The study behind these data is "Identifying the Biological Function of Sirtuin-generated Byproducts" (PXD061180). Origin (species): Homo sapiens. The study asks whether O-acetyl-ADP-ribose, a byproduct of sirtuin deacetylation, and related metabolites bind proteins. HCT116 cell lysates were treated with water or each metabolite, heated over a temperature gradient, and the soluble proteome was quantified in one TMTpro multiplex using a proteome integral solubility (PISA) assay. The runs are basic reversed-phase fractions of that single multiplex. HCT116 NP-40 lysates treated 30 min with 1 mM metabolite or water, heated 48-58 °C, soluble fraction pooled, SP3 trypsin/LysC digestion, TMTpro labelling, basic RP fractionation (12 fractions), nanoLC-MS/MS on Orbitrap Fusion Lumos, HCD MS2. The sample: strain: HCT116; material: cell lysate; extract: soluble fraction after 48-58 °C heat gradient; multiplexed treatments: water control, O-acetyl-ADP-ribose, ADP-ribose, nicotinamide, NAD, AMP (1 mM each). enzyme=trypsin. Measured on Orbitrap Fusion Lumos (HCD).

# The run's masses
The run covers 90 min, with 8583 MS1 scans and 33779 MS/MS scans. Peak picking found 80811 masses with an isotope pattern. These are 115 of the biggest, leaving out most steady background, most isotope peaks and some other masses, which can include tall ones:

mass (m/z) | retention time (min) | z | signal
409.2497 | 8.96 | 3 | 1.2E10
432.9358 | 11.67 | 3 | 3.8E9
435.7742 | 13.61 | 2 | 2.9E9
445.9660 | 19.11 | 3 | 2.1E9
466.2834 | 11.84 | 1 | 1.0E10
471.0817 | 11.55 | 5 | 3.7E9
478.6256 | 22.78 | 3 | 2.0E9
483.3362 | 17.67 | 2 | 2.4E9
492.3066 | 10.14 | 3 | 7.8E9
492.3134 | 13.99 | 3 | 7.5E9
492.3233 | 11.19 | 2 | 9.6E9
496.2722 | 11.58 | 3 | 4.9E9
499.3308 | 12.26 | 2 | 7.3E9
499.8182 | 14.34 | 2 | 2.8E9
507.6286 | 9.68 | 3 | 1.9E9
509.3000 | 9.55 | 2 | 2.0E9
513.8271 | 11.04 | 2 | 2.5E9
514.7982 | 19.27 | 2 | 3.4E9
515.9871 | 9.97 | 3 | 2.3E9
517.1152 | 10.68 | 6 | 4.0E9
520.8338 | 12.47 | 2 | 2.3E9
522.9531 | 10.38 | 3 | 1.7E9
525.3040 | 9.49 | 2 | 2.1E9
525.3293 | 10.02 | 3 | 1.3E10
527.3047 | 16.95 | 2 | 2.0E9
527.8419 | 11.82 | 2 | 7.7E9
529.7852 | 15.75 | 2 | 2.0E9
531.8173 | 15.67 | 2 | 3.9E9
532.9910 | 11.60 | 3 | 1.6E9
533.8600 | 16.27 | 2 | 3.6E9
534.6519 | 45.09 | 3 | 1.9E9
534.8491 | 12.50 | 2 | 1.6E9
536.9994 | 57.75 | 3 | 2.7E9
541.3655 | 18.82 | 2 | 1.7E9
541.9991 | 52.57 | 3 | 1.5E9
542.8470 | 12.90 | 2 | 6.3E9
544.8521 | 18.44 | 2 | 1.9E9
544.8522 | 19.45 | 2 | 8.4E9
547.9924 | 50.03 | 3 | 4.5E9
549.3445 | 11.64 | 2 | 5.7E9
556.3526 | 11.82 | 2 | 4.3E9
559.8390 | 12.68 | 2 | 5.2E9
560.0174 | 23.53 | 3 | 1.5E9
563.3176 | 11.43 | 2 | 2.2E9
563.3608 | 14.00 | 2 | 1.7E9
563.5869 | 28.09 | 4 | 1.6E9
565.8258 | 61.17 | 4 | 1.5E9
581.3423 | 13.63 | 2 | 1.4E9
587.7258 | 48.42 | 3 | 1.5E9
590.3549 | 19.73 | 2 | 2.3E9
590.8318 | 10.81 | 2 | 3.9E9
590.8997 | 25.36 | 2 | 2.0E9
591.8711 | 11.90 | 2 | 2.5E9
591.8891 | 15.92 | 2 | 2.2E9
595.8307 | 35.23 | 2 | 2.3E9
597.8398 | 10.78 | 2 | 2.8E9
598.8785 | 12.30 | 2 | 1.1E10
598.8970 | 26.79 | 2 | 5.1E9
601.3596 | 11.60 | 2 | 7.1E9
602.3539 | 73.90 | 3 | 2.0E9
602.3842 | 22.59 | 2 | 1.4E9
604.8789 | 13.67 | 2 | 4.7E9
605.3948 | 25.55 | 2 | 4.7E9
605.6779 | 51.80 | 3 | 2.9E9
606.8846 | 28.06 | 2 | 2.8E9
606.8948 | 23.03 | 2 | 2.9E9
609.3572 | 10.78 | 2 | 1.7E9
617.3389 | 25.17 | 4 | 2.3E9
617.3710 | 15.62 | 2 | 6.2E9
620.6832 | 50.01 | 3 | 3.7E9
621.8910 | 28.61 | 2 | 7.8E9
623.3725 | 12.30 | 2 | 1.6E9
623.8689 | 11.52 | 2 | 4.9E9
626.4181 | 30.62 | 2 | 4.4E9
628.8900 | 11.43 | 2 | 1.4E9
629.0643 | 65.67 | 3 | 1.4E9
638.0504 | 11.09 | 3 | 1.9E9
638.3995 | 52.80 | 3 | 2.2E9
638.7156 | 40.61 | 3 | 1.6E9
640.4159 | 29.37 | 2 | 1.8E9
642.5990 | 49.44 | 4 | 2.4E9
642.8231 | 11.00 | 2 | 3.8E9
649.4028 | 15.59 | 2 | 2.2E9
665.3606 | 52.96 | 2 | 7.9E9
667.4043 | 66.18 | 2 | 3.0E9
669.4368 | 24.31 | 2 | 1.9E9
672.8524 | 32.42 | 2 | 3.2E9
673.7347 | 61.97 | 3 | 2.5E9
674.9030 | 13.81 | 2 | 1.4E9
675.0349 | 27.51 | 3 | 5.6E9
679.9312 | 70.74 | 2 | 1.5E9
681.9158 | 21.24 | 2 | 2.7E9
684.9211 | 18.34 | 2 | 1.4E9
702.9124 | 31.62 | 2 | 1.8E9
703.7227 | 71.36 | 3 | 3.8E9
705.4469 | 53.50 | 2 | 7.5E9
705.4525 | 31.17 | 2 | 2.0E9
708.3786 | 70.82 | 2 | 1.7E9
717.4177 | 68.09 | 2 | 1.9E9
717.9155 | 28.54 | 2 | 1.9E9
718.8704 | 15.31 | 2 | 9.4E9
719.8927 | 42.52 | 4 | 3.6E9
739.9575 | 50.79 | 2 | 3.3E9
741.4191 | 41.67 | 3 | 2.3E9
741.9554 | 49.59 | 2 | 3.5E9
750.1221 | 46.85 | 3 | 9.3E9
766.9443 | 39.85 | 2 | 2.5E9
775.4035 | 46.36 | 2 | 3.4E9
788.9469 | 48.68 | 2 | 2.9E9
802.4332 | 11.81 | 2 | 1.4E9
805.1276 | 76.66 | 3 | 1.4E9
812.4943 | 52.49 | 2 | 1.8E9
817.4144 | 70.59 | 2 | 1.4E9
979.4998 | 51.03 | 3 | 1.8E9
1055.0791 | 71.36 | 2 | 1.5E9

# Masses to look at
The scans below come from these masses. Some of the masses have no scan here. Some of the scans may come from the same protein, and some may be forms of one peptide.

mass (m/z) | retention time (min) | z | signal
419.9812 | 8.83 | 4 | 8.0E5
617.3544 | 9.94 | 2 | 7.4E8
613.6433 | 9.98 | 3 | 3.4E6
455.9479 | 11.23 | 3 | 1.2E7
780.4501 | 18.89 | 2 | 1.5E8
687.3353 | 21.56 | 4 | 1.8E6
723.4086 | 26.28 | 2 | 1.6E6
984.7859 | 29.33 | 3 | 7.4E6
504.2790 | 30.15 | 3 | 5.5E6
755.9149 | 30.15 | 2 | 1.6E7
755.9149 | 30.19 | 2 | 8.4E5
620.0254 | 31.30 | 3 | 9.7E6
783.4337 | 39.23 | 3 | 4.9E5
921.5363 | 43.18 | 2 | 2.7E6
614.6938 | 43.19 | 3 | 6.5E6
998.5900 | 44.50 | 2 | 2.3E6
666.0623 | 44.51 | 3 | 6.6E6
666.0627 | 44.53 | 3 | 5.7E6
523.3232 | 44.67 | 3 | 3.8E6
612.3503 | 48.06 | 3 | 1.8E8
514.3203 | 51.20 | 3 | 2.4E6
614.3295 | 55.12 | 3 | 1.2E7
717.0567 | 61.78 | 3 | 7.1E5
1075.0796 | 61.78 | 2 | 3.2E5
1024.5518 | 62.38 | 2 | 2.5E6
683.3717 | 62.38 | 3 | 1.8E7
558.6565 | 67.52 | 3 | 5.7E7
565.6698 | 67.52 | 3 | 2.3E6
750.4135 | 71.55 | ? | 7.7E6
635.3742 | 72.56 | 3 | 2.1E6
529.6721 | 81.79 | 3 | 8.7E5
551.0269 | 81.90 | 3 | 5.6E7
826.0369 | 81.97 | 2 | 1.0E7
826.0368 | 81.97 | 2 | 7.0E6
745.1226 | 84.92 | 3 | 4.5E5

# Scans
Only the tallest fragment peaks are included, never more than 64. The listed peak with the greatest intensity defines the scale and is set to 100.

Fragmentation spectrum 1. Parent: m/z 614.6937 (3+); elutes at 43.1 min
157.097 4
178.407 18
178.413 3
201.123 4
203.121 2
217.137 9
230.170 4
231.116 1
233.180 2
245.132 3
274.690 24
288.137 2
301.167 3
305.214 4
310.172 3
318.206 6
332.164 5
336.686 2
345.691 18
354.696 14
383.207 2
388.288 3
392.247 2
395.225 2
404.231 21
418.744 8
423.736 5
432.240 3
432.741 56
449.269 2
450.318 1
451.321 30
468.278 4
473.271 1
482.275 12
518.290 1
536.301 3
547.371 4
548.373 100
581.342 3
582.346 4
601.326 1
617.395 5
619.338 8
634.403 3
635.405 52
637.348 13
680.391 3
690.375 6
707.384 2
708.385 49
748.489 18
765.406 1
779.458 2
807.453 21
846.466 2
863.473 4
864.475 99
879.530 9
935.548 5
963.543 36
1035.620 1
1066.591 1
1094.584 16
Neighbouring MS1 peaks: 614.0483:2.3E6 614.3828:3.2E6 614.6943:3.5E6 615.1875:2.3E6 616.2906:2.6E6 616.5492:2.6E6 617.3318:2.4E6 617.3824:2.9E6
Candidate: (tmtpro)-SGSTAVGVMISPK(tmtpro) (99%)
Peak identities:
157.097 4 VG internal
178.407 18 none
178.413 3 none
201.123 4 IS internal
203.121 2 VM-CO internal
217.137 9 MI-CO internal
230.170 4 none
231.116 1 VM internal
233.180 2 none
245.132 3 MI internal
274.690 24 y2^2
288.137 2 GVM internal
301.167 3 none
305.214 4 tag ion
310.172 3 none
318.206 6 y3^2
332.164 5 MIS internal
336.686 2 none
345.691 18 none
354.696 14 none
383.207 2 none
388.288 3 none
392.247 2 b1
395.225 2 none
404.231 21 none
418.744 8 none
423.736 5 none
432.240 3 none
432.741 56 none
449.269 2 b2
450.318 1 none
451.321 30 y1
468.278 4 none
473.271 1 none
482.275 12 none
518.290 1 b3-H2O
536.301 3 b3
547.371 4 none
548.373 100 y2
581.342 3 none
582.346 4 none
601.326 1 none
617.395 5 y3-H2O
619.338 8 b4-H2O
634.403 3 none
635.405 52 y3
637.348 13 b4
680.391 3 a5
690.375 6 b5-H2O
707.384 2 none
708.385 49 b5
748.489 18 y4
765.406 1 none
779.458 2 a6
807.453 21 b6
846.466 2 b7-H2O
863.473 4 none
864.475 99 b7
879.530 9 y5
935.548 5 a8
963.543 36 b8
1035.620 1 y7
1066.591 1 a9
1094.584 16 b9

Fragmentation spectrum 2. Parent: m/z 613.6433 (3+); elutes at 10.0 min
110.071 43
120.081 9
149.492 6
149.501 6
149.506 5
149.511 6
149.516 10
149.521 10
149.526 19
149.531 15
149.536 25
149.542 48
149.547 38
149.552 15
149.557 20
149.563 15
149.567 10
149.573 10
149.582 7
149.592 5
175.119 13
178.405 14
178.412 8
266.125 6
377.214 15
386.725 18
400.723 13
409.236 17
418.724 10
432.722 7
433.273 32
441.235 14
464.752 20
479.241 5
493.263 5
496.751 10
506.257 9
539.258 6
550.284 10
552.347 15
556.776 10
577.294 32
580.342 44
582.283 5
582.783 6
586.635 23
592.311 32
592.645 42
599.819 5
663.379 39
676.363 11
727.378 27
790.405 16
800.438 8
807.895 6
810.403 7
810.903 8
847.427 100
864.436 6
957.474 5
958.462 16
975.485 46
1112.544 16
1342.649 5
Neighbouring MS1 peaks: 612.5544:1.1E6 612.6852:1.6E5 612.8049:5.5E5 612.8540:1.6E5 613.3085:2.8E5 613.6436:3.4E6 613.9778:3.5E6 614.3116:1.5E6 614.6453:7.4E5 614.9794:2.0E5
Candidate: (tmtpro)-QFM(ox)HQGNVAETTR (99%)
Peak identities:
110.071 43 immonium H
120.081 9 immonium F
149.492 6 none
149.501 6 none
149.506 5 none
149.511 6 none
149.516 10 none
149.521 10 none
149.526 19 none
149.531 15 none
149.536 25 none
149.542 48 none
149.547 38 none
149.552 15 none
149.557 20 none
149.563 15 none
149.567 10 none
149.573 10 none
149.582 7 none
149.592 5 none
175.119 13 y1
178.405 14 none
178.412 8 none
266.125 6 HQ internal
377.214 15 y3
386.725 18 none
400.723 13 none
409.236 17 none
418.724 10 none
432.722 7 b4^2
433.273 32 b1
441.235 14 none
464.752 20 none
479.241 5 y9-H2O^2
493.263 5 none
496.751 10 b5^2
506.257 9 y4
539.258 6 none
550.284 10 none
552.347 15 a2
556.776 10 y10^2
577.294 32 y5
580.342 44 b2
582.283 5 b7^2
582.783 6 b7^2+i
586.635 23 none
592.311 32 precursor-CH4SO^3
592.645 42 precursor-CH4SO^3+i
599.819 5 none
663.379 39 b3-CH4SO
676.363 11 y6
727.378 27 b3
790.405 16 y7
800.438 8 b4-CH4SO
807.895 6 none
810.403 7 none
810.903 8 none
847.427 100 y8
864.436 6 b4
957.474 5 y9-H2O
958.462 16 y9-NH3
975.485 46 y9
1112.544 16 y10
1342.649 5 y12-CH4SO

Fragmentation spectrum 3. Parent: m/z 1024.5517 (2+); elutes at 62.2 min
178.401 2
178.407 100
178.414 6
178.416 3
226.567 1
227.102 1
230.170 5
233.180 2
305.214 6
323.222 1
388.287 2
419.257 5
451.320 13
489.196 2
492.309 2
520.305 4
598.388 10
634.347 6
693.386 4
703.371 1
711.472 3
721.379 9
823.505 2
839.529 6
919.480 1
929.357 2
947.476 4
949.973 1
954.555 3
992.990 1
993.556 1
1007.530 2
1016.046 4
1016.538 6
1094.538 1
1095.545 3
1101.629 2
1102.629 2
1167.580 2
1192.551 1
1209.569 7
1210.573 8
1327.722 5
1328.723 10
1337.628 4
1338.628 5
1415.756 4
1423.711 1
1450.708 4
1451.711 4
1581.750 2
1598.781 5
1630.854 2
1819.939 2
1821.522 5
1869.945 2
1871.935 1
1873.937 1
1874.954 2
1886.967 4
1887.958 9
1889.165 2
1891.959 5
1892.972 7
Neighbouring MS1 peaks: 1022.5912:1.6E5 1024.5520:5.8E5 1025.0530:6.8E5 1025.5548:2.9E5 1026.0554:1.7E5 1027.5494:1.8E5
Candidate: (tmtpro)-NTNSPEFDQLFK(tmtpro) (99%)
Peak identities:
178.401 2 none
178.407 100 none
178.414 6 none
178.416 3 none
226.567 1 none
227.102 1 none
230.170 5 none
233.180 2 none
305.214 6 tag ion
323.222 1 none
388.287 2 none
419.257 5 b1
451.320 13 y1
489.196 2 PEFD internal
492.309 2 a2
520.305 4 b2
598.388 10 y2
634.347 6 b3
693.386 4 a4
703.371 1 b4-H2O
711.472 3 y3
721.379 9 b4
823.505 2 none
839.529 6 y4
919.480 1 a6
929.357 2 none
947.476 4 b6
949.973 1 none
954.555 3 y5
992.990 1 none
993.556 1 none
1007.530 2 none
1016.046 4 precursor-NH3^2
1016.538 6 none
1094.538 1 b7
1095.545 3 none
1101.629 2 y6
1102.629 2 y6+i
1167.580 2 none
1192.551 1 b8-NH3
1209.569 7 b8
1210.573 8 b8+i
1327.722 5 y8
1328.723 10 none
1337.628 4 b9
1338.628 5 b9+i
1415.756 4 none
1423.711 1 none
1450.708 4 b10
1451.711 4 b10+i
1581.750 2 none
1598.781 5 none
1630.854 2 none
1819.939 2 none
1821.522 5 none
1869.945 2 none
1871.935 1 none
1873.937 1 none
1874.954 2 none
1886.967 4 none
1887.958 9 none
1889.165 2 none
1891.959 5 none
1892.972 7 none

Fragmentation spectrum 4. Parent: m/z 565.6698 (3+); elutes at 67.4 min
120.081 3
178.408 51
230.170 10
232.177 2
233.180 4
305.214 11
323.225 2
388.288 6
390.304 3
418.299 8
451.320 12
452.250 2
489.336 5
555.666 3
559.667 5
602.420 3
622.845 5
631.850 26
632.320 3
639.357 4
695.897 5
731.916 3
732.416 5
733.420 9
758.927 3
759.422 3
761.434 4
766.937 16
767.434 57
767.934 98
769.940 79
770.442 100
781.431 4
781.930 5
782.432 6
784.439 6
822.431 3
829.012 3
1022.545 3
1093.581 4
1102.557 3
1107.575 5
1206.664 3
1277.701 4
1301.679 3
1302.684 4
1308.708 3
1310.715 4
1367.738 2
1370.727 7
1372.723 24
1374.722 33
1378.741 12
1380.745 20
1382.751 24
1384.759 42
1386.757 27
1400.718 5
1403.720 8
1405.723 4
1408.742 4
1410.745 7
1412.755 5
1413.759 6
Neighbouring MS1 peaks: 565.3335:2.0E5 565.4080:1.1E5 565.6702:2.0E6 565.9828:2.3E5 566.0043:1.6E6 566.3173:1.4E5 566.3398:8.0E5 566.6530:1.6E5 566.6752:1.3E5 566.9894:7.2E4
Candidate: (tmtpro)-LALASLGYEK(tmtpro), carrying a sodium ion in place of a proton (+21.982 Da) at an undetermined site (40%)
Peak identities:
120.081 3 none
178.408 51 none
230.170 10 none
232.177 2 none
233.180 4 none
305.214 11 tag ion
323.225 2 none
388.288 6 none
390.304 3 a1
418.299 8 b1
451.320 12 y1
452.250 2 none
489.336 5 b2
555.666 3 none
559.667 5 precursor-H2O^3
602.420 3 b3
622.845 5 none
631.850 26 none
632.320 3 none
639.357 4 y9^2
695.897 5 none
731.916 3 none
732.416 5 none
733.420 9 none
758.927 3 none
759.422 3 none
761.434 4 none
766.937 16 none
767.434 57 none
767.934 98 none
769.940 79 none
770.442 100 none
781.431 4 none
781.930 5 none
782.432 6 none
784.439 6 none
822.431 3 y4
829.012 3 none
1022.545 3 y6
1093.581 4 y7
1102.557 3 none
1107.575 5 none
1206.664 3 y8
1277.701 4 y9
1301.679 3 none
1302.684 4 none
1308.708 3 none
1310.715 4 none
1367.738 2 none
1370.727 7 none
1372.723 24 none
1374.722 33 none
1378.741 12 none
1380.745 20 none
1382.751 24 none
1384.759 42 none
1386.757 27 none
1400.718 5 none
1403.720 8 none
1405.723 4 none
1408.742 4 none
1410.745 7 none
1412.755 5 none
1413.759 6 none

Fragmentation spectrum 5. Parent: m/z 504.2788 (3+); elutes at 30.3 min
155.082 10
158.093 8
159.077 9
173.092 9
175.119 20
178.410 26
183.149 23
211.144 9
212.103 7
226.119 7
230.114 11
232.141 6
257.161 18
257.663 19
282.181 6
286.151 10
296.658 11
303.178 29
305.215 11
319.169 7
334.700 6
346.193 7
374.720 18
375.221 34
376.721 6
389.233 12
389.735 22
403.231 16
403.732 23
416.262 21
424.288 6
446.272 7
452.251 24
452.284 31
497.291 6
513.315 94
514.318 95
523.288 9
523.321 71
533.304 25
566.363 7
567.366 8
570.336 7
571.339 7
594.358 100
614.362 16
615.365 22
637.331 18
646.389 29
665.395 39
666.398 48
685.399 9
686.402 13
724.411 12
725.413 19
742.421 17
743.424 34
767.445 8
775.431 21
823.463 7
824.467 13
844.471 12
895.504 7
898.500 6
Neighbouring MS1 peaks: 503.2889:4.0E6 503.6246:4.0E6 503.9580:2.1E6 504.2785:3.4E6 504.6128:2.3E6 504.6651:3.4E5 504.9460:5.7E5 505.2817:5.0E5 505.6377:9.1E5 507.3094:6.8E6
Candidate: (tmtpro)-M(ox)ANVELSSLAR (90%)
Peak identities:
155.082 10 none
158.093 8 y1-NH3
159.077 9 none
173.092 9 none
175.119 20 y1
178.410 26 none
183.149 23 none
211.144 9 none
212.103 7 none
226.119 7 none
230.114 11 none
232.141 6 none
257.161 18 none
257.663 19 none
282.181 6 none
286.151 10 none
296.658 11 none
303.178 29 none
305.215 11 tag ion
319.169 7 none
334.700 6 none
346.193 7 none
374.720 18 none
375.221 34 none
376.721 6 none
389.233 12 none
389.735 22 none
403.231 16 none
403.732 23 none
416.262 21 none
424.288 6 none
446.272 7 y4
452.251 24 b1
452.284 31 none
497.291 6 none
513.315 94 none
514.318 95 none
523.288 9 b2
523.321 71 none
533.304 25 y5
566.363 7 none
567.366 8 none
570.336 7 none
571.339 7 none
594.358 100 none
614.362 16 none
615.365 22 none
637.331 18 b3
646.389 29 y6
665.395 39 none
666.398 48 none
685.399 9 none
686.402 13 none
724.411 12 none
725.413 19 none
742.421 17 none
743.424 34 none
767.445 8 none
775.431 21 y7
823.463 7 none
824.467 13 none
844.471 12 none
895.504 7 none
898.500 6 none

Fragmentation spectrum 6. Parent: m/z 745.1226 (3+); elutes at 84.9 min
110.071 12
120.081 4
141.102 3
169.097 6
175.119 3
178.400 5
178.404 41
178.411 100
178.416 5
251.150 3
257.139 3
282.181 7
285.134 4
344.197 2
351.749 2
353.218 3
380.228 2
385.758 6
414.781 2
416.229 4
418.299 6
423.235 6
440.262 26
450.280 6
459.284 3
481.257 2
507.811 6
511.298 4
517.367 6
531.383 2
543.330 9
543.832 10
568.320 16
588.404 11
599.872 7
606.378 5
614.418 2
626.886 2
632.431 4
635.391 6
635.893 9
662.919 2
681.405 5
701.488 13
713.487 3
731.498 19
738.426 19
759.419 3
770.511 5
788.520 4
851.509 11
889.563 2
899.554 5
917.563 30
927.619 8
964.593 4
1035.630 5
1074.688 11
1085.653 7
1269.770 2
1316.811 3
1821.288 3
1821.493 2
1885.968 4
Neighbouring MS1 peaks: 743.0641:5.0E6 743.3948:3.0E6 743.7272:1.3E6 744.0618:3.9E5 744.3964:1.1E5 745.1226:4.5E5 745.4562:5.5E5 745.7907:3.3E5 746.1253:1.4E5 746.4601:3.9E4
Candidate: (tmtpro)-LVALSEPALALLGLGAPPAR (99%)
Peak identities:
110.071 12 none
120.081 4 none
141.102 3 none
169.097 6 none
175.119 3 y1
178.400 5 none
178.404 41 none
178.411 100 none
178.416 5 none
251.150 3 none
257.139 3 none
282.181 7 PAL internal
285.134 4 none
344.197 2 none
351.749 2 none
353.218 3 PALA internal
380.228 2 none
385.758 6 none
414.781 2 none
416.229 4 none
418.299 6 b1
423.235 6 y4-NH3
440.262 26 y4
450.280 6 none
459.284 3 none
481.257 2 none
507.811 6 none
511.298 4 y5
517.367 6 b2
531.383 2 none
543.330 9 none
543.832 10 none
568.320 16 y6
588.404 11 b3
599.872 7 none
606.378 5 none
614.418 2 none
626.886 2 none
632.431 4 none
635.391 6 none
635.893 9 none
662.919 2 none
681.405 5 y7
701.488 13 b4
713.487 3 none
731.498 19 none
738.426 19 y8
759.419 3 none
770.511 5 b5-H2O
788.520 4 b5
851.509 11 y9
889.563 2 a6
899.554 5 b6-H2O
917.563 30 b6
927.619 8 none
964.593 4 y10
1035.630 5 y11
1074.688 11 none
1085.653 7 b8
1269.770 2 b10
1316.811 3 y14
1821.288 3 none
1821.493 2 none
1885.968 4 none

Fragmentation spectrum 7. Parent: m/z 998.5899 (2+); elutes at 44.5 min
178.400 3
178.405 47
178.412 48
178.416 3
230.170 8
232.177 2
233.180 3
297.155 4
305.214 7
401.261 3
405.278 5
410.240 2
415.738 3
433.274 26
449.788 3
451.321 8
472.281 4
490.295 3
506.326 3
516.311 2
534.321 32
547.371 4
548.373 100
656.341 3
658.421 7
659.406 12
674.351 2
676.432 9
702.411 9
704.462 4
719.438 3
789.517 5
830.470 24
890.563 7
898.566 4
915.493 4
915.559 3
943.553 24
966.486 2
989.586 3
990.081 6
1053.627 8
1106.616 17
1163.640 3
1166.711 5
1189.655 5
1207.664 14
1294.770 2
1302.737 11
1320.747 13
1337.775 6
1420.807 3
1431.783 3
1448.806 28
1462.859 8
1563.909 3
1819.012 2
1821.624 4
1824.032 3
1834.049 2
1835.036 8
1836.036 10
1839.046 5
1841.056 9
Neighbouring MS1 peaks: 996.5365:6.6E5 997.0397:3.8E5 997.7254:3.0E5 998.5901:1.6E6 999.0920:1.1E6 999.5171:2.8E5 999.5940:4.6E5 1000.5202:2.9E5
Candidate: (tmtpro)-QTPAQLYTLQPK(tmtpro) (99%)
Peak identities:
178.400 3 none
178.405 47 none
178.412 48 none
178.416 3 none
230.170 8 none
232.177 2 none
233.180 3 none
297.155 4 PAQ internal
305.214 7 tag ion
401.261 3 none
405.278 5 a1
410.240 2 PAQL internal
415.738 3 none
433.274 26 b1
449.788 3 none
451.321 8 y1
472.281 4 none
490.295 3 none
506.326 3 a2
516.311 2 b2-H2O
534.321 32 b2
547.371 4 none
548.373 100 y2
656.341 3 none
658.421 7 y3-H2O
659.406 12 y3-NH3
674.351 2 PAQLYT internal
676.432 9 y3
702.411 9 b4
704.462 4 none
719.438 3 none
789.517 5 y4
830.470 24 b5
890.563 7 y5
898.566 4 none
915.493 4 none
915.559 3 a6
943.553 24 b6
966.486 2 none
989.586 3 precursor-H2O^2
990.081 6 precursor-NH3^2
1053.627 8 y6
1106.616 17 b7
1163.640 3 none
1166.711 5 y7
1189.655 5 b8-H2O
1207.664 14 b8
1294.770 2 y8
1302.737 11 b9-H2O
1320.747 13 b9
1337.775 6 none
1420.807 3 a10
1431.783 3 b10-NH3
1448.806 28 b10
1462.859 8 y10
1563.909 3 y11
1819.012 2 none
1821.624 4 none
1824.032 3 none
1834.049 2 none
1835.036 8 none
1836.036 10 none
1839.046 5 none
1841.056 9 none

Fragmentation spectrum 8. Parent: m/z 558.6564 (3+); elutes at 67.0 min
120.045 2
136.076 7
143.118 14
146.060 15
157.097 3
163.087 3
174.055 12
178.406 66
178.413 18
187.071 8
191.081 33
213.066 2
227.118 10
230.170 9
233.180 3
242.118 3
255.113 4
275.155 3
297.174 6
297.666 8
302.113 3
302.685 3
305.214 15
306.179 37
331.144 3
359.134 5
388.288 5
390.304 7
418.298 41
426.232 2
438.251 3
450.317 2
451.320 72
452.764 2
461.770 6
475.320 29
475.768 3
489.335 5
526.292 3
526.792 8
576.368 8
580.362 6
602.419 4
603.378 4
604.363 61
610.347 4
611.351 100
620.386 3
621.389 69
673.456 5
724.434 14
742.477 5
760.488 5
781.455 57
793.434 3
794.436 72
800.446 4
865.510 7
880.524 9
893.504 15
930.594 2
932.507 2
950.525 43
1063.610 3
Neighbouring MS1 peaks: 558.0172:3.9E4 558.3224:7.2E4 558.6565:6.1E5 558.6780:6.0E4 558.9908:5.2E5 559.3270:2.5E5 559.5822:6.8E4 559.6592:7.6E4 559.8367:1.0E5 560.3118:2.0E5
Candidate: not identified
A peptide near this m/z would explain some peaks: (tmtpro)-LALASLGYEK(tmtpro) [z=3] - 451.320 -> y1 | 489.335 -> b2 | 580.362 -> y2 | 602.419 -> b3 | 673.456 -> b4 | 760.488 -> b5 | 800.446 -> y4 | 930.594 -> b7

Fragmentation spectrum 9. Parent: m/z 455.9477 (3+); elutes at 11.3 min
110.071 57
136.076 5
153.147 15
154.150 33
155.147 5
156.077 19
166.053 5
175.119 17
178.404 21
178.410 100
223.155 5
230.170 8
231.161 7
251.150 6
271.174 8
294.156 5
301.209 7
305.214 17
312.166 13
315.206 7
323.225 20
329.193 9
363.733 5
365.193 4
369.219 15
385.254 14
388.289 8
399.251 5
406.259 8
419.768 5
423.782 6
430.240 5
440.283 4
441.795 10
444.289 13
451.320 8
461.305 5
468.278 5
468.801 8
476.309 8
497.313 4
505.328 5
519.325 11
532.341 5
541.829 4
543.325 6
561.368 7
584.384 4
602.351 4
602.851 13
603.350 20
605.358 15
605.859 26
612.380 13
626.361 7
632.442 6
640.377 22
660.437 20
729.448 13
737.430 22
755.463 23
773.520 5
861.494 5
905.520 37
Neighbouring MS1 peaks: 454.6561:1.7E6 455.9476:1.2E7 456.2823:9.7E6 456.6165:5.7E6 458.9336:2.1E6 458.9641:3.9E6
Candidate: (tmtpro)-RPAPPLTPGR (99%)
Peak identities:
110.071 57 none
136.076 5 none
153.147 15 none
154.150 33 none
155.147 5 none
156.077 19 none
166.053 5 none
175.119 17 y1
178.404 21 none
178.410 100 none
223.155 5 none
230.170 8 none
231.161 7 b1^2
251.150 6 none
271.174 8 b2-NH3^2
294.156 5 none
301.209 7 none
305.214 17 tag ion
312.166 13 y3-NH3
315.206 7 b3^2
323.225 20 none
329.193 9 y3
363.733 5 b4^2
365.193 4 none
369.219 15 y7^2
385.254 14 none
388.289 8 none
399.251 5 none
406.259 8 none
419.768 5 none
423.782 6 none
430.240 5 y4
440.283 4 none
441.795 10 none
444.289 13 none
451.320 8 none
461.305 5 none
468.278 5 none
468.801 8 b6^2
476.309 8 none
497.313 4 none
505.328 5 none
519.325 11 b7^2
532.341 5 none
541.829 4 none
543.325 6 y5
561.368 7 none
584.384 4 none
602.351 4 none
602.851 13 none
603.350 20 none
605.358 15 none
605.859 26 none
612.380 13 b3-NH3
626.361 7 none
632.442 6 none
640.377 22 y6
660.437 20 none
729.448 13 none
737.430 22 y7
755.463 23 none
773.520 5 none
861.494 5 none
905.520 37 y9

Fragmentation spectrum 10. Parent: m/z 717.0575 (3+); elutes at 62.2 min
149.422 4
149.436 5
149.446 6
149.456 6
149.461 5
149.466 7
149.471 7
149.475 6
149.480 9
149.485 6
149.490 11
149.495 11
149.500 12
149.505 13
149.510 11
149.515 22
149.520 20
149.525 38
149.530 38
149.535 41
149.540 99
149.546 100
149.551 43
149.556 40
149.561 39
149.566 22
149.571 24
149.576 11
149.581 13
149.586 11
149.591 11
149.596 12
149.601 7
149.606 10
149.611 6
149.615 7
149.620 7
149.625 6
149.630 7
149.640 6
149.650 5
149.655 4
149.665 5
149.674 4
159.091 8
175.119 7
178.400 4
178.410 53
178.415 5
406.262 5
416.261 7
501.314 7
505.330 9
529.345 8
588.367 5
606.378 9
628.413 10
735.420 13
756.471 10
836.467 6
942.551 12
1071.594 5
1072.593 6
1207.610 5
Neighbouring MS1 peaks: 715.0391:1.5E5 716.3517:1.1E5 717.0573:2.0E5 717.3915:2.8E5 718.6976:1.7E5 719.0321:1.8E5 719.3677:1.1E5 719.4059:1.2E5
Candidate: (tmtpro)-TVTETNQEWQVLQLR (90%)
Peak identities:
149.422 4 none
149.436 5 none
149.446 6 none
149.456 6 none
149.461 5 none
149.466 7 none
149.471 7 none
149.475 6 none
149.480 9 none
149.485 6 none
149.490 11 none
149.495 11 none
149.500 12 none
149.505 13 none
149.510 11 none
149.515 22 none
149.520 20 none
149.525 38 none
149.530 38 none
149.535 41 none
149.540 99 none
149.546 100 none
149.551 43 none
149.556 40 none
149.561 39 none
149.566 22 none
149.571 24 none
149.576 11 none
149.581 13 none
149.586 11 none
149.591 11 none
149.596 12 none
149.601 7 none
149.606 10 none
149.611 6 none
149.615 7 none
149.620 7 none
149.625 6 none
149.630 7 none
149.640 6 none
149.650 5 none
149.655 4 none
149.665 5 none
149.674 4 none
159.091 8 immonium W
175.119 7 y1
178.400 4 none
178.410 53 none
178.415 5 none
406.262 5 b1
416.261 7 y3
501.314 7 none
505.330 9 b2
529.345 8 y4
588.367 5 b3-H2O
606.378 9 b3
628.413 10 y5
735.420 13 b4
756.471 10 y6
836.467 6 b5
942.551 12 y7
1071.594 5 y8
1072.593 6 y8+i
1207.610 5 b8

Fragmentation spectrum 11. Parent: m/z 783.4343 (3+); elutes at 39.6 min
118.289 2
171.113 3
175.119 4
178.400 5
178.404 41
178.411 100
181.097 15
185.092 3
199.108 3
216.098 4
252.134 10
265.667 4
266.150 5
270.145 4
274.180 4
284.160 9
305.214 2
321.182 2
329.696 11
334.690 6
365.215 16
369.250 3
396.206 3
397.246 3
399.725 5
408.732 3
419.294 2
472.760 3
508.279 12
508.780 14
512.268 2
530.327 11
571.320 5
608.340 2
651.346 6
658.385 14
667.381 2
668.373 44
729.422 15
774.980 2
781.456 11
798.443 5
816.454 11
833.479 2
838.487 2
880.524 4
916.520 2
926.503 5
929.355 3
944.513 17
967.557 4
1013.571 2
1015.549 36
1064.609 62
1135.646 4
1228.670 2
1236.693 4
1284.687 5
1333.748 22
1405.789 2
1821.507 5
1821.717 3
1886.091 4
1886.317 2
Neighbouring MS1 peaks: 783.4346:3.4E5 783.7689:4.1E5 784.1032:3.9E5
Candidate: (tmtpro)-PQQASQAPTAPSVIPPAVER (99%)
Peak identities:
118.289 2 none
171.113 3 AV internal
175.119 4 y1
178.400 5 none
178.404 41 none
178.411 100 none
181.097 15 PT-H2O internal
185.092 3 PS internal
199.108 3 PT internal
216.098 4 SQ internal
252.134 10 APT-H2O internal
265.667 4 none
266.150 5 PPA internal
270.145 4 APT internal
274.180 4 none
284.160 9 PSV internal
305.214 2 tag ion
321.182 2 none
329.696 11 none
334.690 6 y6^2
365.215 16 none
369.250 3 none
396.206 3 none
397.246 3 PSVI internal
399.725 5 none
408.732 3 none
419.294 2 none
472.760 3 none
508.279 12 none
508.780 14 none
512.268 2 none
530.327 11 b2
571.320 5 y5
608.340 2 none
651.346 6 y6-NH3
658.385 14 b3
667.381 2 y13^2
668.373 44 y6
729.422 15 b4
774.980 2 none
781.456 11 y7
798.443 5 b5-H2O
816.454 11 b5
833.479 2 none
838.487 2 none
880.524 4 y8
916.520 2 a6
926.503 5 b6-H2O
929.355 3 none
944.513 17 b6
967.557 4 y9
1013.571 2 none
1015.549 36 b7
1064.609 62 y10
1135.646 4 y11
1228.670 2 none
1236.693 4 y12
1284.687 5 b10
1333.748 22 y13
1405.789 2 none
1821.507 5 none
1821.717 3 none
1886.091 4 none
1886.317 2 none

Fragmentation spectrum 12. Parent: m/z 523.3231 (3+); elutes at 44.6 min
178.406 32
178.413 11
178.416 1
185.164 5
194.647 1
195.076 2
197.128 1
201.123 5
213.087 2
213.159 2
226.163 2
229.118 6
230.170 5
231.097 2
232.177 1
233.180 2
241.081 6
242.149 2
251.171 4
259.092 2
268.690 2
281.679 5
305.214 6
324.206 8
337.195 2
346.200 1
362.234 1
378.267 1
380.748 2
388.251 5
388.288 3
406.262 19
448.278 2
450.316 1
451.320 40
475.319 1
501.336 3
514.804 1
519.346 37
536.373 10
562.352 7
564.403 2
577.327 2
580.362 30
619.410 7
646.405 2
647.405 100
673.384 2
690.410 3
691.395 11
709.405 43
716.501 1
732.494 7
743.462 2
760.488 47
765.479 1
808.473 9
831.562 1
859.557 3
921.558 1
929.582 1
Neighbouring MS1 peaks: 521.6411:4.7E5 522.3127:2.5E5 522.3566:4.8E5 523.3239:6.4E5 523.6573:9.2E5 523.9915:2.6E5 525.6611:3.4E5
Candidate: none found

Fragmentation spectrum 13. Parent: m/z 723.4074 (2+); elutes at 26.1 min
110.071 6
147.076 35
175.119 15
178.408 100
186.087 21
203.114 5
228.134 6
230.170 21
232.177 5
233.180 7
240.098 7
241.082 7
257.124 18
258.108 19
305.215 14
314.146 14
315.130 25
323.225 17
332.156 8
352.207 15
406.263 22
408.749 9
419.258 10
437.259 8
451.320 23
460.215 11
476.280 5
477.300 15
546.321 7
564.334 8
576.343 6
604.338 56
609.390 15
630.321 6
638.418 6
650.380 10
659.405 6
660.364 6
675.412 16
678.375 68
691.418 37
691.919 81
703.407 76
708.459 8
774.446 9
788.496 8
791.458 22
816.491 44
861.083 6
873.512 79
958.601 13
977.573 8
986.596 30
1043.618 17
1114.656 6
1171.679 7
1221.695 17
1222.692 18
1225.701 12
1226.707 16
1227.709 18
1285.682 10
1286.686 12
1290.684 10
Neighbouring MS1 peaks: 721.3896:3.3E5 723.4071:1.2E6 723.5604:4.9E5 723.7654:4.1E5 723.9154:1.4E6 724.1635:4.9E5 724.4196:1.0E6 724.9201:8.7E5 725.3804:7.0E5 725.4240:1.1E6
Candidate: (tmtpro)-NGQVIGIGAGQQ (99%)
Peak identities:
110.071 6 none
147.076 35 y1
175.119 15 none
178.408 100 none
186.087 21 GAG internal
203.114 5 none
228.134 6 GIG internal
230.170 21 none
232.177 5 none
233.180 7 none
240.098 7 none
241.082 7 none
257.124 18 y2-H2O
258.108 19 y2-NH3
305.215 14 tag ion
314.146 14 y3-H2O
315.130 25 y3-NH3
323.225 17 none
332.156 8 y3
352.207 15 none
406.263 22 none
408.749 9 none
419.258 10 b1
437.259 8 none
451.320 23 none
460.215 11 y5
476.280 5 b2
477.300 15 none
546.321 7 none
564.334 8 none
576.343 6 a3
604.338 56 b3
609.390 15 none
630.321 6 y7
638.418 6 none
650.380 10 none
659.405 6 none
660.364 6 none
675.412 16 a4
678.375 68 none
691.418 37 none
691.919 81 none
703.407 76 b4
708.459 8 none
774.446 9 none
788.496 8 a5
791.458 22 none
816.491 44 b5
861.083 6 none
873.512 79 b6
958.601 13 a7
977.573 8 none
986.596 30 b7
1043.618 17 b8
1114.656 6 b9
1171.679 7 b10
1221.695 17 none
1222.692 18 none
1225.701 12 none
1226.707 16 none
1227.709 18 none
1285.682 10 none
1286.686 12 none
1290.684 10 none

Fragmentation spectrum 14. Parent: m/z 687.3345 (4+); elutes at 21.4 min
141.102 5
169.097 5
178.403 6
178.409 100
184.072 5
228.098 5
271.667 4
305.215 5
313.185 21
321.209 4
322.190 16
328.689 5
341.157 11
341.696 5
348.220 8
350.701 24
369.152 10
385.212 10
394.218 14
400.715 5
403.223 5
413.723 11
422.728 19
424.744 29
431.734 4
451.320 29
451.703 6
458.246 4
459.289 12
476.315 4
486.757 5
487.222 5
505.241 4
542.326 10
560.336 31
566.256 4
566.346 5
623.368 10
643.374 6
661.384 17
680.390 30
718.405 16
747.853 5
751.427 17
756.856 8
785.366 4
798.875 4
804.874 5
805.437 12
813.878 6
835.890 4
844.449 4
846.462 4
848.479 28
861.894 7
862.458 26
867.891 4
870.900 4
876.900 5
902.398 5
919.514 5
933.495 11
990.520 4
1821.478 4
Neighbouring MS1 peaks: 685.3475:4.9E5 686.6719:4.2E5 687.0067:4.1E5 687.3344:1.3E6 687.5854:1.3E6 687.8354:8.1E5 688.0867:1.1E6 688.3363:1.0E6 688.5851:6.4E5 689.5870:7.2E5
Candidate: unidentified

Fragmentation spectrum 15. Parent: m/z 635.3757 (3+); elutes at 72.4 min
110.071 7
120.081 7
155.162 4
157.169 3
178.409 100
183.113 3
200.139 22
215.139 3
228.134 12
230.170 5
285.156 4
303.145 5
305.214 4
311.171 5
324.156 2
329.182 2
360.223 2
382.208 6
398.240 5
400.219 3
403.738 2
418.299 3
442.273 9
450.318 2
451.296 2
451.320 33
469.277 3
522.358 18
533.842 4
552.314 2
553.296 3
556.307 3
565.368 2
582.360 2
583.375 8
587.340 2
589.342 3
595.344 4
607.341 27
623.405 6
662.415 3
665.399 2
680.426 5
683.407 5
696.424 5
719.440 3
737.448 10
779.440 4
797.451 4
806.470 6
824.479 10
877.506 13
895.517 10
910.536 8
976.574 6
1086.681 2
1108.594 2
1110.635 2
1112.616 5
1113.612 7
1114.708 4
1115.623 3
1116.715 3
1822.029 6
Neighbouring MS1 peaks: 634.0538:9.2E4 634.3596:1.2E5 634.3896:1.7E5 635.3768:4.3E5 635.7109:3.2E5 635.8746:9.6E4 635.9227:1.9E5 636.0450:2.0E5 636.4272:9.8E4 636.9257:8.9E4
Candidate: NLTALGLNLVASGGTAK(tmtpro) (99%)
Peak identities:
110.071 7 none
120.081 7 none
155.162 4 none
157.169 3 none
178.409 100 none
183.113 3 none
200.139 22 a2
215.139 3 LT internal
228.134 12 b2
230.170 5 none
285.156 4 GLN internal
303.145 5 none
305.214 4 tag ion
311.171 5 b3-H2O
324.156 2 none
329.182 2 b3
360.223 2 y5-H2O^2
382.208 6 b4-H2O
398.240 5 LGLN internal
400.219 3 b4
403.738 2 y6-H2O^2
418.299 3 none
442.273 9 none
450.318 2 none
451.296 2 none
451.320 33 y1
469.277 3 none
522.358 18 y2
533.842 4 none
552.314 2 b6-H2O
553.296 3 b6-NH3
556.307 3 none
565.368 2 none
582.360 2 none
583.375 8 none
587.340 2 none
589.342 3 none
595.344 4 none
607.341 27 none
623.405 6 y3
662.415 3 y4-H2O
665.399 2 b7-H2O
680.426 5 y4
683.407 5 b7
696.424 5 none
719.440 3 y5-H2O
737.448 10 y5
779.440 4 b8-H2O
797.451 4 b8
806.470 6 y6-H2O
824.479 10 y6
877.506 13 y7-H2O
895.517 10 y7
910.536 8 b9
976.574 6 y8-H2O
1086.681 2 none
1108.594 2 none
1110.635 2 none
1112.616 5 none
1113.612 7 none
1114.708 4 none
1115.623 3 none
1116.715 3 none
1822.029 6 none

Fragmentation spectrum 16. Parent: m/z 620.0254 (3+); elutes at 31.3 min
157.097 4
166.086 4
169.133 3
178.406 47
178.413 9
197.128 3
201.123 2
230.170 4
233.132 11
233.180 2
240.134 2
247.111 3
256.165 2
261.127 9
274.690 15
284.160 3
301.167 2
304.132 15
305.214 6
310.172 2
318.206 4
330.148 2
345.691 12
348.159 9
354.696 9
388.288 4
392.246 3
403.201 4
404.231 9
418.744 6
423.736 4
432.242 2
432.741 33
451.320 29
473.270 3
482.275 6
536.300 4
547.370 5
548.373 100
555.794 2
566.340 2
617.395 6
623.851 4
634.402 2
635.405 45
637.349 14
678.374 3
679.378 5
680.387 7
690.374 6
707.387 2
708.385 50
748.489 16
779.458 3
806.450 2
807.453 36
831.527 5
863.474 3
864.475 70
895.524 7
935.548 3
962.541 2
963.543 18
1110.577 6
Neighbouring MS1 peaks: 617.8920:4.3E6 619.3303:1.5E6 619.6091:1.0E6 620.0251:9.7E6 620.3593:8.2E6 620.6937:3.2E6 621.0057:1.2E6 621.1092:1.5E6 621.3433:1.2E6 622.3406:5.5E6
Relative to scan 1, the neutral mass is about 16.00 Da heavier. Recurring here: that scan's b7, b8, y1, y2, y2^2, y3, y3^2 and y4. Shifted by that mass: scan 1's b9 to 1110.577, y5 to 895.524.
Candidate: (tmtpro)-SGSTAVGVM(ox)ISPK(tmtpro) (99%)
Peak identities:
157.097 4 VG internal
166.086 4 none
169.133 3 none
178.406 47 none
178.413 9 none
197.128 3 none
201.123 2 IS internal
230.170 4 none
233.132 11 M(ox)I-CO internal
233.180 2 none
240.134 2 none
247.111 3 VM(ox) internal
256.165 2 VGV internal
261.127 9 M(ox)I internal
274.690 15 y2^2
284.160 3 none
301.167 2 none
304.132 15 GVM(ox) internal
305.214 6 tag ion
310.172 2 none
318.206 4 y3^2
330.148 2 M(ox)IS-H2O internal
345.691 12 none
348.159 9 M(ox)IS internal
354.696 9 none
388.288 4 none
392.246 3 b1
403.201 4 VGVM(ox) internal
404.231 9 none
418.744 6 none
423.736 4 none
432.242 2 none
432.741 33 none
451.320 29 y1
473.270 3 none
482.275 6 none
536.300 4 b3
547.370 5 none
548.373 100 y2
555.794 2 none
566.340 2 none
617.395 6 y3-H2O
623.851 4 none
634.402 2 none
635.405 45 y3
637.349 14 b4
678.374 3 none
679.378 5 none
680.387 7 a5
690.374 6 b5-H2O
707.387 2 none
708.385 50 b5
748.489 16 y4
779.458 3 a6
806.450 2 none
807.453 36 b6
831.527 5 y5-CH4SO
863.474 3 none
864.475 70 b7
895.524 7 y5
935.548 3 a8
962.541 2 none
963.543 18 b8
1110.577 6 b9

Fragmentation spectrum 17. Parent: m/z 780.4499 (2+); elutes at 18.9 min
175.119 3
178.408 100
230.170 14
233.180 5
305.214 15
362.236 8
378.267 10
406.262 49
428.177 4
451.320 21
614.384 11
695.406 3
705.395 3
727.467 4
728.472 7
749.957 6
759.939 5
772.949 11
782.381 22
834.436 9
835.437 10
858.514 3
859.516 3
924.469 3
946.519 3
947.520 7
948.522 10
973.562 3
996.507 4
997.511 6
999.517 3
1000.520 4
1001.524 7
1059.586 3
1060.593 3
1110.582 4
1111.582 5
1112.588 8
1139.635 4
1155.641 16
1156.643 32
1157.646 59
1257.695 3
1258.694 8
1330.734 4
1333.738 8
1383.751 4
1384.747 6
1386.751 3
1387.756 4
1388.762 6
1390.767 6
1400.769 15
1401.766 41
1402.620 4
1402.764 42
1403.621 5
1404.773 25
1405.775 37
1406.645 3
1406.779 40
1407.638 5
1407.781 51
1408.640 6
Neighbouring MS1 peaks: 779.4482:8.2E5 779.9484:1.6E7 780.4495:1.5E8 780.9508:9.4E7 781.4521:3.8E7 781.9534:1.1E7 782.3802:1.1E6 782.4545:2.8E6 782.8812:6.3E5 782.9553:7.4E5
Candidate: (tmtpro)-TPSNELYK(tmtpro) (40%)
Peak identities:
175.119 3 none
178.408 100 none
230.170 14 none
233.180 5 none
305.214 15 tag ion
362.236 8 none
378.267 10 a1
406.262 49 b1
428.177 4 none
451.320 21 y1
614.384 11 y2
695.406 3 none
705.395 3 none
727.467 4 y3
728.472 7 none
749.957 6 none
759.939 5 none
772.949 11 none
782.381 22 none
834.436 9 none
835.437 10 none
858.514 3 none
859.516 3 none
924.469 3 none
946.519 3 b6
947.520 7 none
948.522 10 none
973.562 3 none
996.507 4 none
997.511 6 none
999.517 3 none
1000.520 4 none
1001.524 7 none
1059.586 3 none
1060.593 3 none
1110.582 4 none
1111.582 5 none
1112.588 8 none
1139.635 4 none
1155.641 16 none
1156.643 32 none
1157.646 59 none
1257.695 3 none
1258.694 8 none
1330.734 4 none
1333.738 8 none
1383.751 4 none
1384.747 6 none
1386.751 3 none
1387.756 4 none
1388.762 6 none
1390.767 6 none
1400.769 15 none
1401.766 41 none
1402.620 4 none
1402.764 42 none
1403.621 5 none
1404.773 25 none
1405.775 37 none
1406.645 3 none
1406.779 40 none
1407.638 5 none
1407.781 51 none
1408.640 6 none

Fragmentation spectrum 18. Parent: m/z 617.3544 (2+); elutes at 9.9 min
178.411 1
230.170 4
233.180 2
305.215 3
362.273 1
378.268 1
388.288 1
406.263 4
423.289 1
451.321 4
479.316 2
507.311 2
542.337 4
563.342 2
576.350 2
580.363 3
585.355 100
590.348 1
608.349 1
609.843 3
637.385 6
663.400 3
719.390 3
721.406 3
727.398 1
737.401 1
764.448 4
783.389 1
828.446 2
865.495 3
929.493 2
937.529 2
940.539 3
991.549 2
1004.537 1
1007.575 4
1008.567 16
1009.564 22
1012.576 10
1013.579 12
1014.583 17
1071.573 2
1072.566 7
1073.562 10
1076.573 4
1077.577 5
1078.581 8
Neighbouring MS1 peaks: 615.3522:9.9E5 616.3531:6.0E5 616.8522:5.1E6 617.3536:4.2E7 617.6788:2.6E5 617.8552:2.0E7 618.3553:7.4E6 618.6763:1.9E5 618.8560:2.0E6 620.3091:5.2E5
Candidate: unknown

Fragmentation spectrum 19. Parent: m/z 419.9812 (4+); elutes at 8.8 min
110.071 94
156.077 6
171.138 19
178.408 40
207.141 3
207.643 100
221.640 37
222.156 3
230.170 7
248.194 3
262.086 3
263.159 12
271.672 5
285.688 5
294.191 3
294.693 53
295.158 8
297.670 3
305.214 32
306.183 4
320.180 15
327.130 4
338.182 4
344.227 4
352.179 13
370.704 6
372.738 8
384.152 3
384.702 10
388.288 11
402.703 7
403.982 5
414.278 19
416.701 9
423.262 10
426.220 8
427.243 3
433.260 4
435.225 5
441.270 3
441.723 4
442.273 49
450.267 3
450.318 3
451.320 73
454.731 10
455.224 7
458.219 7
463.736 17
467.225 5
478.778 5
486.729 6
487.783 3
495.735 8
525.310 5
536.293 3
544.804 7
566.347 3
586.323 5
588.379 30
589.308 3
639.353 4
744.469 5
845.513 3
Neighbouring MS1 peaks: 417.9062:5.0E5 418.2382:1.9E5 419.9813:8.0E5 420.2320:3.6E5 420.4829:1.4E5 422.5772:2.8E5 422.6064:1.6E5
Candidate: (tmtpro)-HM(ox)NETGVHK(tmtpro) (99%)
Peak identities:
110.071 94 immonium H
156.077 6 none
171.138 19 none
178.408 40 none
207.141 3 none
207.643 100 none
221.640 37 b1^2
222.156 3 none
230.170 7 none
248.194 3 none
262.086 3 M(ox)N internal
263.159 12 none
271.672 5 none
285.688 5 none
294.191 3 none
294.693 53 y2^2
295.158 8 b2^2
297.670 3 none
305.214 32 tag ion
306.183 4 none
320.180 15 none
327.130 4 none
338.182 4 none
344.227 4 y3^2
352.179 13 b3^2
370.704 6 none
372.738 8 y4^2
384.152 3 none
384.702 10 none
388.288 11 none
402.703 7 none
403.982 5 precursor-CH4SO^4
414.278 19 a1
416.701 9 b4^2
423.262 10 y5^2
426.220 8 none
427.243 3 none
433.260 4 none
435.225 5 none
441.270 3 none
441.723 4 none
442.273 49 b1
450.267 3 none
450.318 3 none
451.320 73 y1
454.731 10 none
455.224 7 none
458.219 7 b5-H2O^2
463.736 17 none
467.225 5 b5^2
478.778 5 y6-H2O^2
486.729 6 b6-H2O^2
487.783 3 y6^2
495.735 8 b6^2
525.310 5 b2-CH4SO
536.293 3 y7-NH3^2
544.804 7 y7^2
566.347 3 none
586.323 5 none
588.379 30 y2
589.308 3 b2
639.353 4 b3-CH4SO
744.469 5 y4
845.513 3 y5

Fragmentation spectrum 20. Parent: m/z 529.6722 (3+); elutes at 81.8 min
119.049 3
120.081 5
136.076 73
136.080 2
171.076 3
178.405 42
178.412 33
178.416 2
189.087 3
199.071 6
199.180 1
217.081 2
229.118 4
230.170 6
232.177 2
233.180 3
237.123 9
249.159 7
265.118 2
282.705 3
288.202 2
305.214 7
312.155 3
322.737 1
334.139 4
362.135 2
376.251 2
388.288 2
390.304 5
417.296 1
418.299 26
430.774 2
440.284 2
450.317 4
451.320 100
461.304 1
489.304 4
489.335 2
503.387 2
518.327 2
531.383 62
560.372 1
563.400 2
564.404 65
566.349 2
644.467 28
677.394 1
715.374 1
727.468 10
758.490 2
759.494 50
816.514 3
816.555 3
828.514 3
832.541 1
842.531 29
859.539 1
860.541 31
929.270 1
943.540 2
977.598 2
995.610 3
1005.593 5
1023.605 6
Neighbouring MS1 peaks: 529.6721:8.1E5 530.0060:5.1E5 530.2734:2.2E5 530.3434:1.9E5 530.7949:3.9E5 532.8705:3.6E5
Candidate: (tmtpro)-LLLDTYLK(tmtpro) (50%) or (tmtpro)-LLLTDYLK(tmtpro) (25%)
Peak identities for the first candidate:
119.049 3 none
120.081 5 none
136.076 73 immonium Y
136.080 2 none
171.076 3 none
178.405 42 none
178.412 33 none
178.416 2 none
189.087 3 DT-CO internal
199.071 6 DT-H2O internal
199.180 1 none
217.081 2 DT internal
229.118 4 LD internal
230.170 6 none
232.177 2 none
233.180 3 none
237.123 9 TY-CO internal
249.159 7 none
265.118 2 TY internal
282.705 3 y2^2
288.202 2 none
305.214 7 tag ion
312.155 3 none
322.737 1 none
334.139 4 none
362.135 2 none
376.251 2 none
388.288 2 none
390.304 5 a1
417.296 1 none
418.299 26 b1
430.774 2 none
440.284 2 none
450.317 4 none
451.320 100 y1
461.304 1 none
489.304 4 none
489.335 2 none
503.387 2 a2
518.327 2 none
531.383 62 b2
560.372 1 none
563.400 2 none
564.404 65 y2
566.349 2 none
644.467 28 b3
677.394 1 none
715.374 1 none
727.468 10 y3
758.490 2 none
759.494 50 b4
816.514 3 none
816.555 3 none
828.514 3 y4
832.541 1 a5
842.531 29 b5-H2O
859.539 1 none
860.541 31 b5
929.270 1 none
943.540 2 y5
977.598 2 none
995.610 3 a6
1005.593 5 b6-H2O
1023.605 6 b6

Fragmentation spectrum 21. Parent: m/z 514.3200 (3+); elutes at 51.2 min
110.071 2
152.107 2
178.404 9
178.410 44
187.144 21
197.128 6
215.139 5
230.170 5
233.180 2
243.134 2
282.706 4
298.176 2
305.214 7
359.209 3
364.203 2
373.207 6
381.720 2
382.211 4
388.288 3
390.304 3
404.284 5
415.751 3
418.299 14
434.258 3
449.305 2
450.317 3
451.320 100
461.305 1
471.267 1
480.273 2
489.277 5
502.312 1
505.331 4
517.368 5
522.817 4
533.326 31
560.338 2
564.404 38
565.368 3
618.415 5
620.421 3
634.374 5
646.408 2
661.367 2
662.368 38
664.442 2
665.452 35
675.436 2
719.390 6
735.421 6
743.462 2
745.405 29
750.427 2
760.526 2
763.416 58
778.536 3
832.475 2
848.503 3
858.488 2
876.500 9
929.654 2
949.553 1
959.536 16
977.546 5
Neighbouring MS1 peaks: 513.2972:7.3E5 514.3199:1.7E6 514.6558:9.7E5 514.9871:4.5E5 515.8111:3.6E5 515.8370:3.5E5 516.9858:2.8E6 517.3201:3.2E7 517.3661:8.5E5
Candidate: (tmtpro)-IDETLTIK(tmtpro) (99%)
Peak identities:
110.071 2 none
152.107 2 none
178.404 9 none
178.410 44 none
187.144 21 TL-CO internal
197.128 6 TL-H2O internal
215.139 5 TL internal
230.170 5 none
233.180 2 none
243.134 2 none
282.706 4 y2^2
298.176 2 none
305.214 7 tag ion
359.209 3 none
364.203 2 none
373.207 6 none
381.720 2 none
382.211 4 none
388.288 3 none
390.304 3 a1
404.284 5 none
415.751 3 none
418.299 14 b1
434.258 3 none
449.305 2 none
450.317 3 none
451.320 100 y1
461.305 1 none
471.267 1 none
480.273 2 none
489.277 5 none
502.312 1 none
505.331 4 a2
517.368 5 none
522.817 4 none
533.326 31 b2
560.338 2 none
564.404 38 y2
565.368 3 none
618.415 5 none
620.421 3 none
634.374 5 a3
646.408 2 none
661.367 2 none
662.368 38 b3
664.442 2 none
665.452 35 y3
675.436 2 none
719.390 6 none
735.421 6 a4
743.462 2 none
745.405 29 b4-H2O
750.427 2 none
760.526 2 y4-H2O
763.416 58 b4
778.536 3 y4
832.475 2 none
848.503 3 a5
858.488 2 b5-H2O
876.500 9 b5
929.654 2 none
949.553 1 a6
959.536 16 b6-H2O
977.546 5 b6

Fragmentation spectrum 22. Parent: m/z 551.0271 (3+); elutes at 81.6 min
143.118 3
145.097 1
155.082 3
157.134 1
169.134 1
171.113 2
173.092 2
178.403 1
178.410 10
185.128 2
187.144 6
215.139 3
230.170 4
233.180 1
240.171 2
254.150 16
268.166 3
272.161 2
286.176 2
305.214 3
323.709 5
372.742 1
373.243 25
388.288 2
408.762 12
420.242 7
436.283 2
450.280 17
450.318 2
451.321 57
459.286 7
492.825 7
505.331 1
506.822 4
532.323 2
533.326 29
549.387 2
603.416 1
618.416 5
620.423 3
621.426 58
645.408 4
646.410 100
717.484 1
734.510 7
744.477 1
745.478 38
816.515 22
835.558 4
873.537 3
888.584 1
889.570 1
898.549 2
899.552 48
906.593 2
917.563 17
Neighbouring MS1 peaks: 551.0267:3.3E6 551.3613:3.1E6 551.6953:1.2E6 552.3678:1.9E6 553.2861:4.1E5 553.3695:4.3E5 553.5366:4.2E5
Candidate: (tmtpro)-DLIVATIAVK(tmtpro) (99%)
Peak identities:
143.118 3 VA-CO internal
145.097 1 AT-CO internal
155.082 3 AT-H2O internal
157.134 1 IA-CO internal
169.134 1 none
171.113 2 VA internal
173.092 2 AT internal
178.403 1 none
178.410 10 none
185.128 2 IA internal
187.144 6 TI-CO internal
215.139 3 TI internal
230.170 4 none
233.180 1 none
240.171 2 none
254.150 16 VAT-H2O internal
268.166 3 ATI-H2O internal
272.161 2 VAT internal
286.176 2 ATI internal
305.214 3 tag ion
323.709 5 none
372.742 1 none
373.243 25 none
388.288 2 none
408.762 12 none
420.242 7 b1
436.283 2 none
450.280 17 none
450.318 2 none
451.321 57 y1
459.286 7 none
492.825 7 none
505.331 1 a2
506.822 4 none
532.323 2 none
533.326 29 b2
549.387 2 none
603.416 1 y3-H2O
618.416 5 a3
620.423 3 none
621.426 58 y3
645.408 4 none
646.410 100 b3
717.484 1 y4-NH3
734.510 7 y4
744.477 1 none
745.478 38 b4
816.515 22 b5
835.558 4 y5
873.537 3 none
888.584 1 y6-H2O
889.570 1 y6-NH3
898.549 2 none
899.552 48 b6-H2O
906.593 2 y6
917.563 17 b6

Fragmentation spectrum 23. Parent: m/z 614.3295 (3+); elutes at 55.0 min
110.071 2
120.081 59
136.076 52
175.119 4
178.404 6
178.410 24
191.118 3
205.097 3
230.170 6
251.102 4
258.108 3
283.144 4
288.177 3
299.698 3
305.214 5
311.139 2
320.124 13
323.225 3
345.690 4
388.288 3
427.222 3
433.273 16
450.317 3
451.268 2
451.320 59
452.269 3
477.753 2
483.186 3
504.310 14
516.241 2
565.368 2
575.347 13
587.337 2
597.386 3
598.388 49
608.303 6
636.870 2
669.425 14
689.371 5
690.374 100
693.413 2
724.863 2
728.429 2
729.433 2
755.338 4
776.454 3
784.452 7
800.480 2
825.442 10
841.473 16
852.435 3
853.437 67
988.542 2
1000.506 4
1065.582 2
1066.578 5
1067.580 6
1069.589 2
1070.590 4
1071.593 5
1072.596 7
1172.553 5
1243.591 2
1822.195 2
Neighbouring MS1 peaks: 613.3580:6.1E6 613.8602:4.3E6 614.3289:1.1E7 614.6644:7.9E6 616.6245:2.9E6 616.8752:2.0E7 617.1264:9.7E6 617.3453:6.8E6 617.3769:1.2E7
Candidate: (tmtpro)-QAADYFGDAFK(tmtpro) (99%)
Peak identities:
110.071 2 none
120.081 59 immonium F
136.076 52 immonium Y
175.119 4 none
178.404 6 none
178.410 24 none
191.118 3 none
205.097 3 FG internal
230.170 6 none
251.102 4 none
258.108 3 AAD internal
283.144 4 YF-CO internal
288.177 3 none
299.698 3 y2^2
305.214 5 tag ion
311.139 2 YF internal
320.124 13 FGD internal
323.225 3 none
345.690 4 none
388.288 3 none
427.222 3 none
433.273 16 b1
450.317 3 none
451.268 2 none
451.320 59 y1
452.269 3 none
477.753 2 none
483.186 3 DYFG internal
504.310 14 b2
516.241 2 none
565.368 2 none
575.347 13 b3
587.337 2 none
597.386 3 none
598.388 49 y2
608.303 6 none
636.870 2 none
669.425 14 y3
689.371 5 none
690.374 100 b4
693.413 2 none
724.863 2 none
728.429 2 none
729.433 2 none
755.338 4 none
776.454 3 none
784.452 7 y4
800.480 2 none
825.442 10 a5
841.473 16 y5
852.435 3 none
853.437 67 b5
988.542 2 y6
1000.506 4 b6
1065.582 2 none
1066.578 5 none
1067.580 6 none
1069.589 2 none
1070.590 4 none
1071.593 5 none
1072.596 7 none
1172.553 5 b8
1243.591 2 b9
1822.195 2 none

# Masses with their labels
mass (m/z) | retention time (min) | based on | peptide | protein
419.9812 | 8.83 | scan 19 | (tmtpro)-HM(ox)NETGVHK(tmtpro) | BTAF1
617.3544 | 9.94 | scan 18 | unknown | -
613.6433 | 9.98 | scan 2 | (tmtpro)-QFM(ox)HQGNVAETTR | CC2D1B
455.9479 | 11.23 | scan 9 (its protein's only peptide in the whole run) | (tmtpro)-RPAPPLTPGR | POLR3D (rests on one peptide)
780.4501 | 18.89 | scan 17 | (tmtpro)-TPSNELYK(tmtpro) (only a guess) | PDCD6IP, if the peptide is right
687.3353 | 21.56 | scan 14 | unknown | -
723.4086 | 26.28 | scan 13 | (tmtpro)-NGQVIGIGAGQQ | ATIC
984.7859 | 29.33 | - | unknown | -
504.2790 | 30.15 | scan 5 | (tmtpro)-M(ox)ANVELSSLAR | ANP32E
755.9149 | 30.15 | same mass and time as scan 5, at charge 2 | (tmtpro)-M(ox)ANVELSSLAR | ANP32E
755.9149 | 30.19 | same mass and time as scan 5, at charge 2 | (tmtpro)-M(ox)ANVELSSLAR | ANP32E
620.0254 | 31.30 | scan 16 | (tmtpro)-SGSTAVGVM(ox)ISPK(tmtpro) | PPM1B
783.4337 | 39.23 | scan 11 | (tmtpro)-PQQASQAPTAPSVIPPAVER | CC2D1B
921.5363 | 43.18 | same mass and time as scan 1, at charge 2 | (tmtpro)-SGSTAVGVMISPK(tmtpro) | PPM1B
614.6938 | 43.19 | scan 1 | (tmtpro)-SGSTAVGVMISPK(tmtpro) | PPM1B
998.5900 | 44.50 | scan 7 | (tmtpro)-QTPAQLYTLQPK(tmtpro) | ATIC
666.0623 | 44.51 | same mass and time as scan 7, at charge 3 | (tmtpro)-QTPAQLYTLQPK(tmtpro) | ATIC
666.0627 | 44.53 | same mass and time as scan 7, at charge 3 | (tmtpro)-QTPAQLYTLQPK(tmtpro) | ATIC
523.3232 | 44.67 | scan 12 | unknown | -
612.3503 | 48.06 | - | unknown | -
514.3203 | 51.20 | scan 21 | (tmtpro)-IDETLTIK(tmtpro) | FGD6
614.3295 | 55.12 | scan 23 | (tmtpro)-QAADYFGDAFK(tmtpro) | PDCD6IP
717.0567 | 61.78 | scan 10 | (tmtpro)-TVTETNQEWQVLQLR | BTAF1
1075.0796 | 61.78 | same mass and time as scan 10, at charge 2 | (tmtpro)-TVTETNQEWQVLQLR | BTAF1
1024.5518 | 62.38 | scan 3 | (tmtpro)-NTNSPEFDQLFK(tmtpro) | CC2D1B
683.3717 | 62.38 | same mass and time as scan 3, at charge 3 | (tmtpro)-NTNSPEFDQLFK(tmtpro) | CC2D1B
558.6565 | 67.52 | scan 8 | unknown | -
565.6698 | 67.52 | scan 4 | (tmtpro)-LALASLGYEK(tmtpro) and a sodium ion in place of a proton (+21.982 Da), position not fixed by the fragments (only a guess) | PDCD6IP, if the peptide is right
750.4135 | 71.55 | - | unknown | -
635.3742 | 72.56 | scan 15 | NLTALGLNLVASGGTAK(tmtpro) | ATIC
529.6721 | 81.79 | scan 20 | (tmtpro)-LLLDTYLK(tmtpro) (only a guess) | -
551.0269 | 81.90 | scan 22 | (tmtpro)-DLIVATIAVK(tmtpro) | ATIC
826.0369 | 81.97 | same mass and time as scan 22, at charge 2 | (tmtpro)-DLIVATIAVK(tmtpro) | ATIC
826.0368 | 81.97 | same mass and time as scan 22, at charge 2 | (tmtpro)-DLIVATIAVK(tmtpro) | ATIC
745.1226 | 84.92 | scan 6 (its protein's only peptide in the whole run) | (tmtpro)-LVALSEPALALLGLGAPPAR | SELENOO (rests on one peptide)

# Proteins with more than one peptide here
- Scans 2, 3 and 11: 3 peptides of Coiled-coil and C2 domain-containing protein 1B (CC2D1B, Q5T0F9). These scans cover residues 343-362, 640-652 and 748-759 of its 858 residues.
- Scans 7, 13, 15 and 22: 4 peptides of Bifunctional purine biosynthesis protein ATIC (ATIC, P31939). These scans cover residues 23-39, 214-225, 417-426 and 438-449 of its 592 residues.
- Scans 10 and 19: 2 peptides of TATA-binding protein-associated factor 172 (BTAF1, O14981). These scans cover residues 381-389 and 841-855 of its 1849 residues.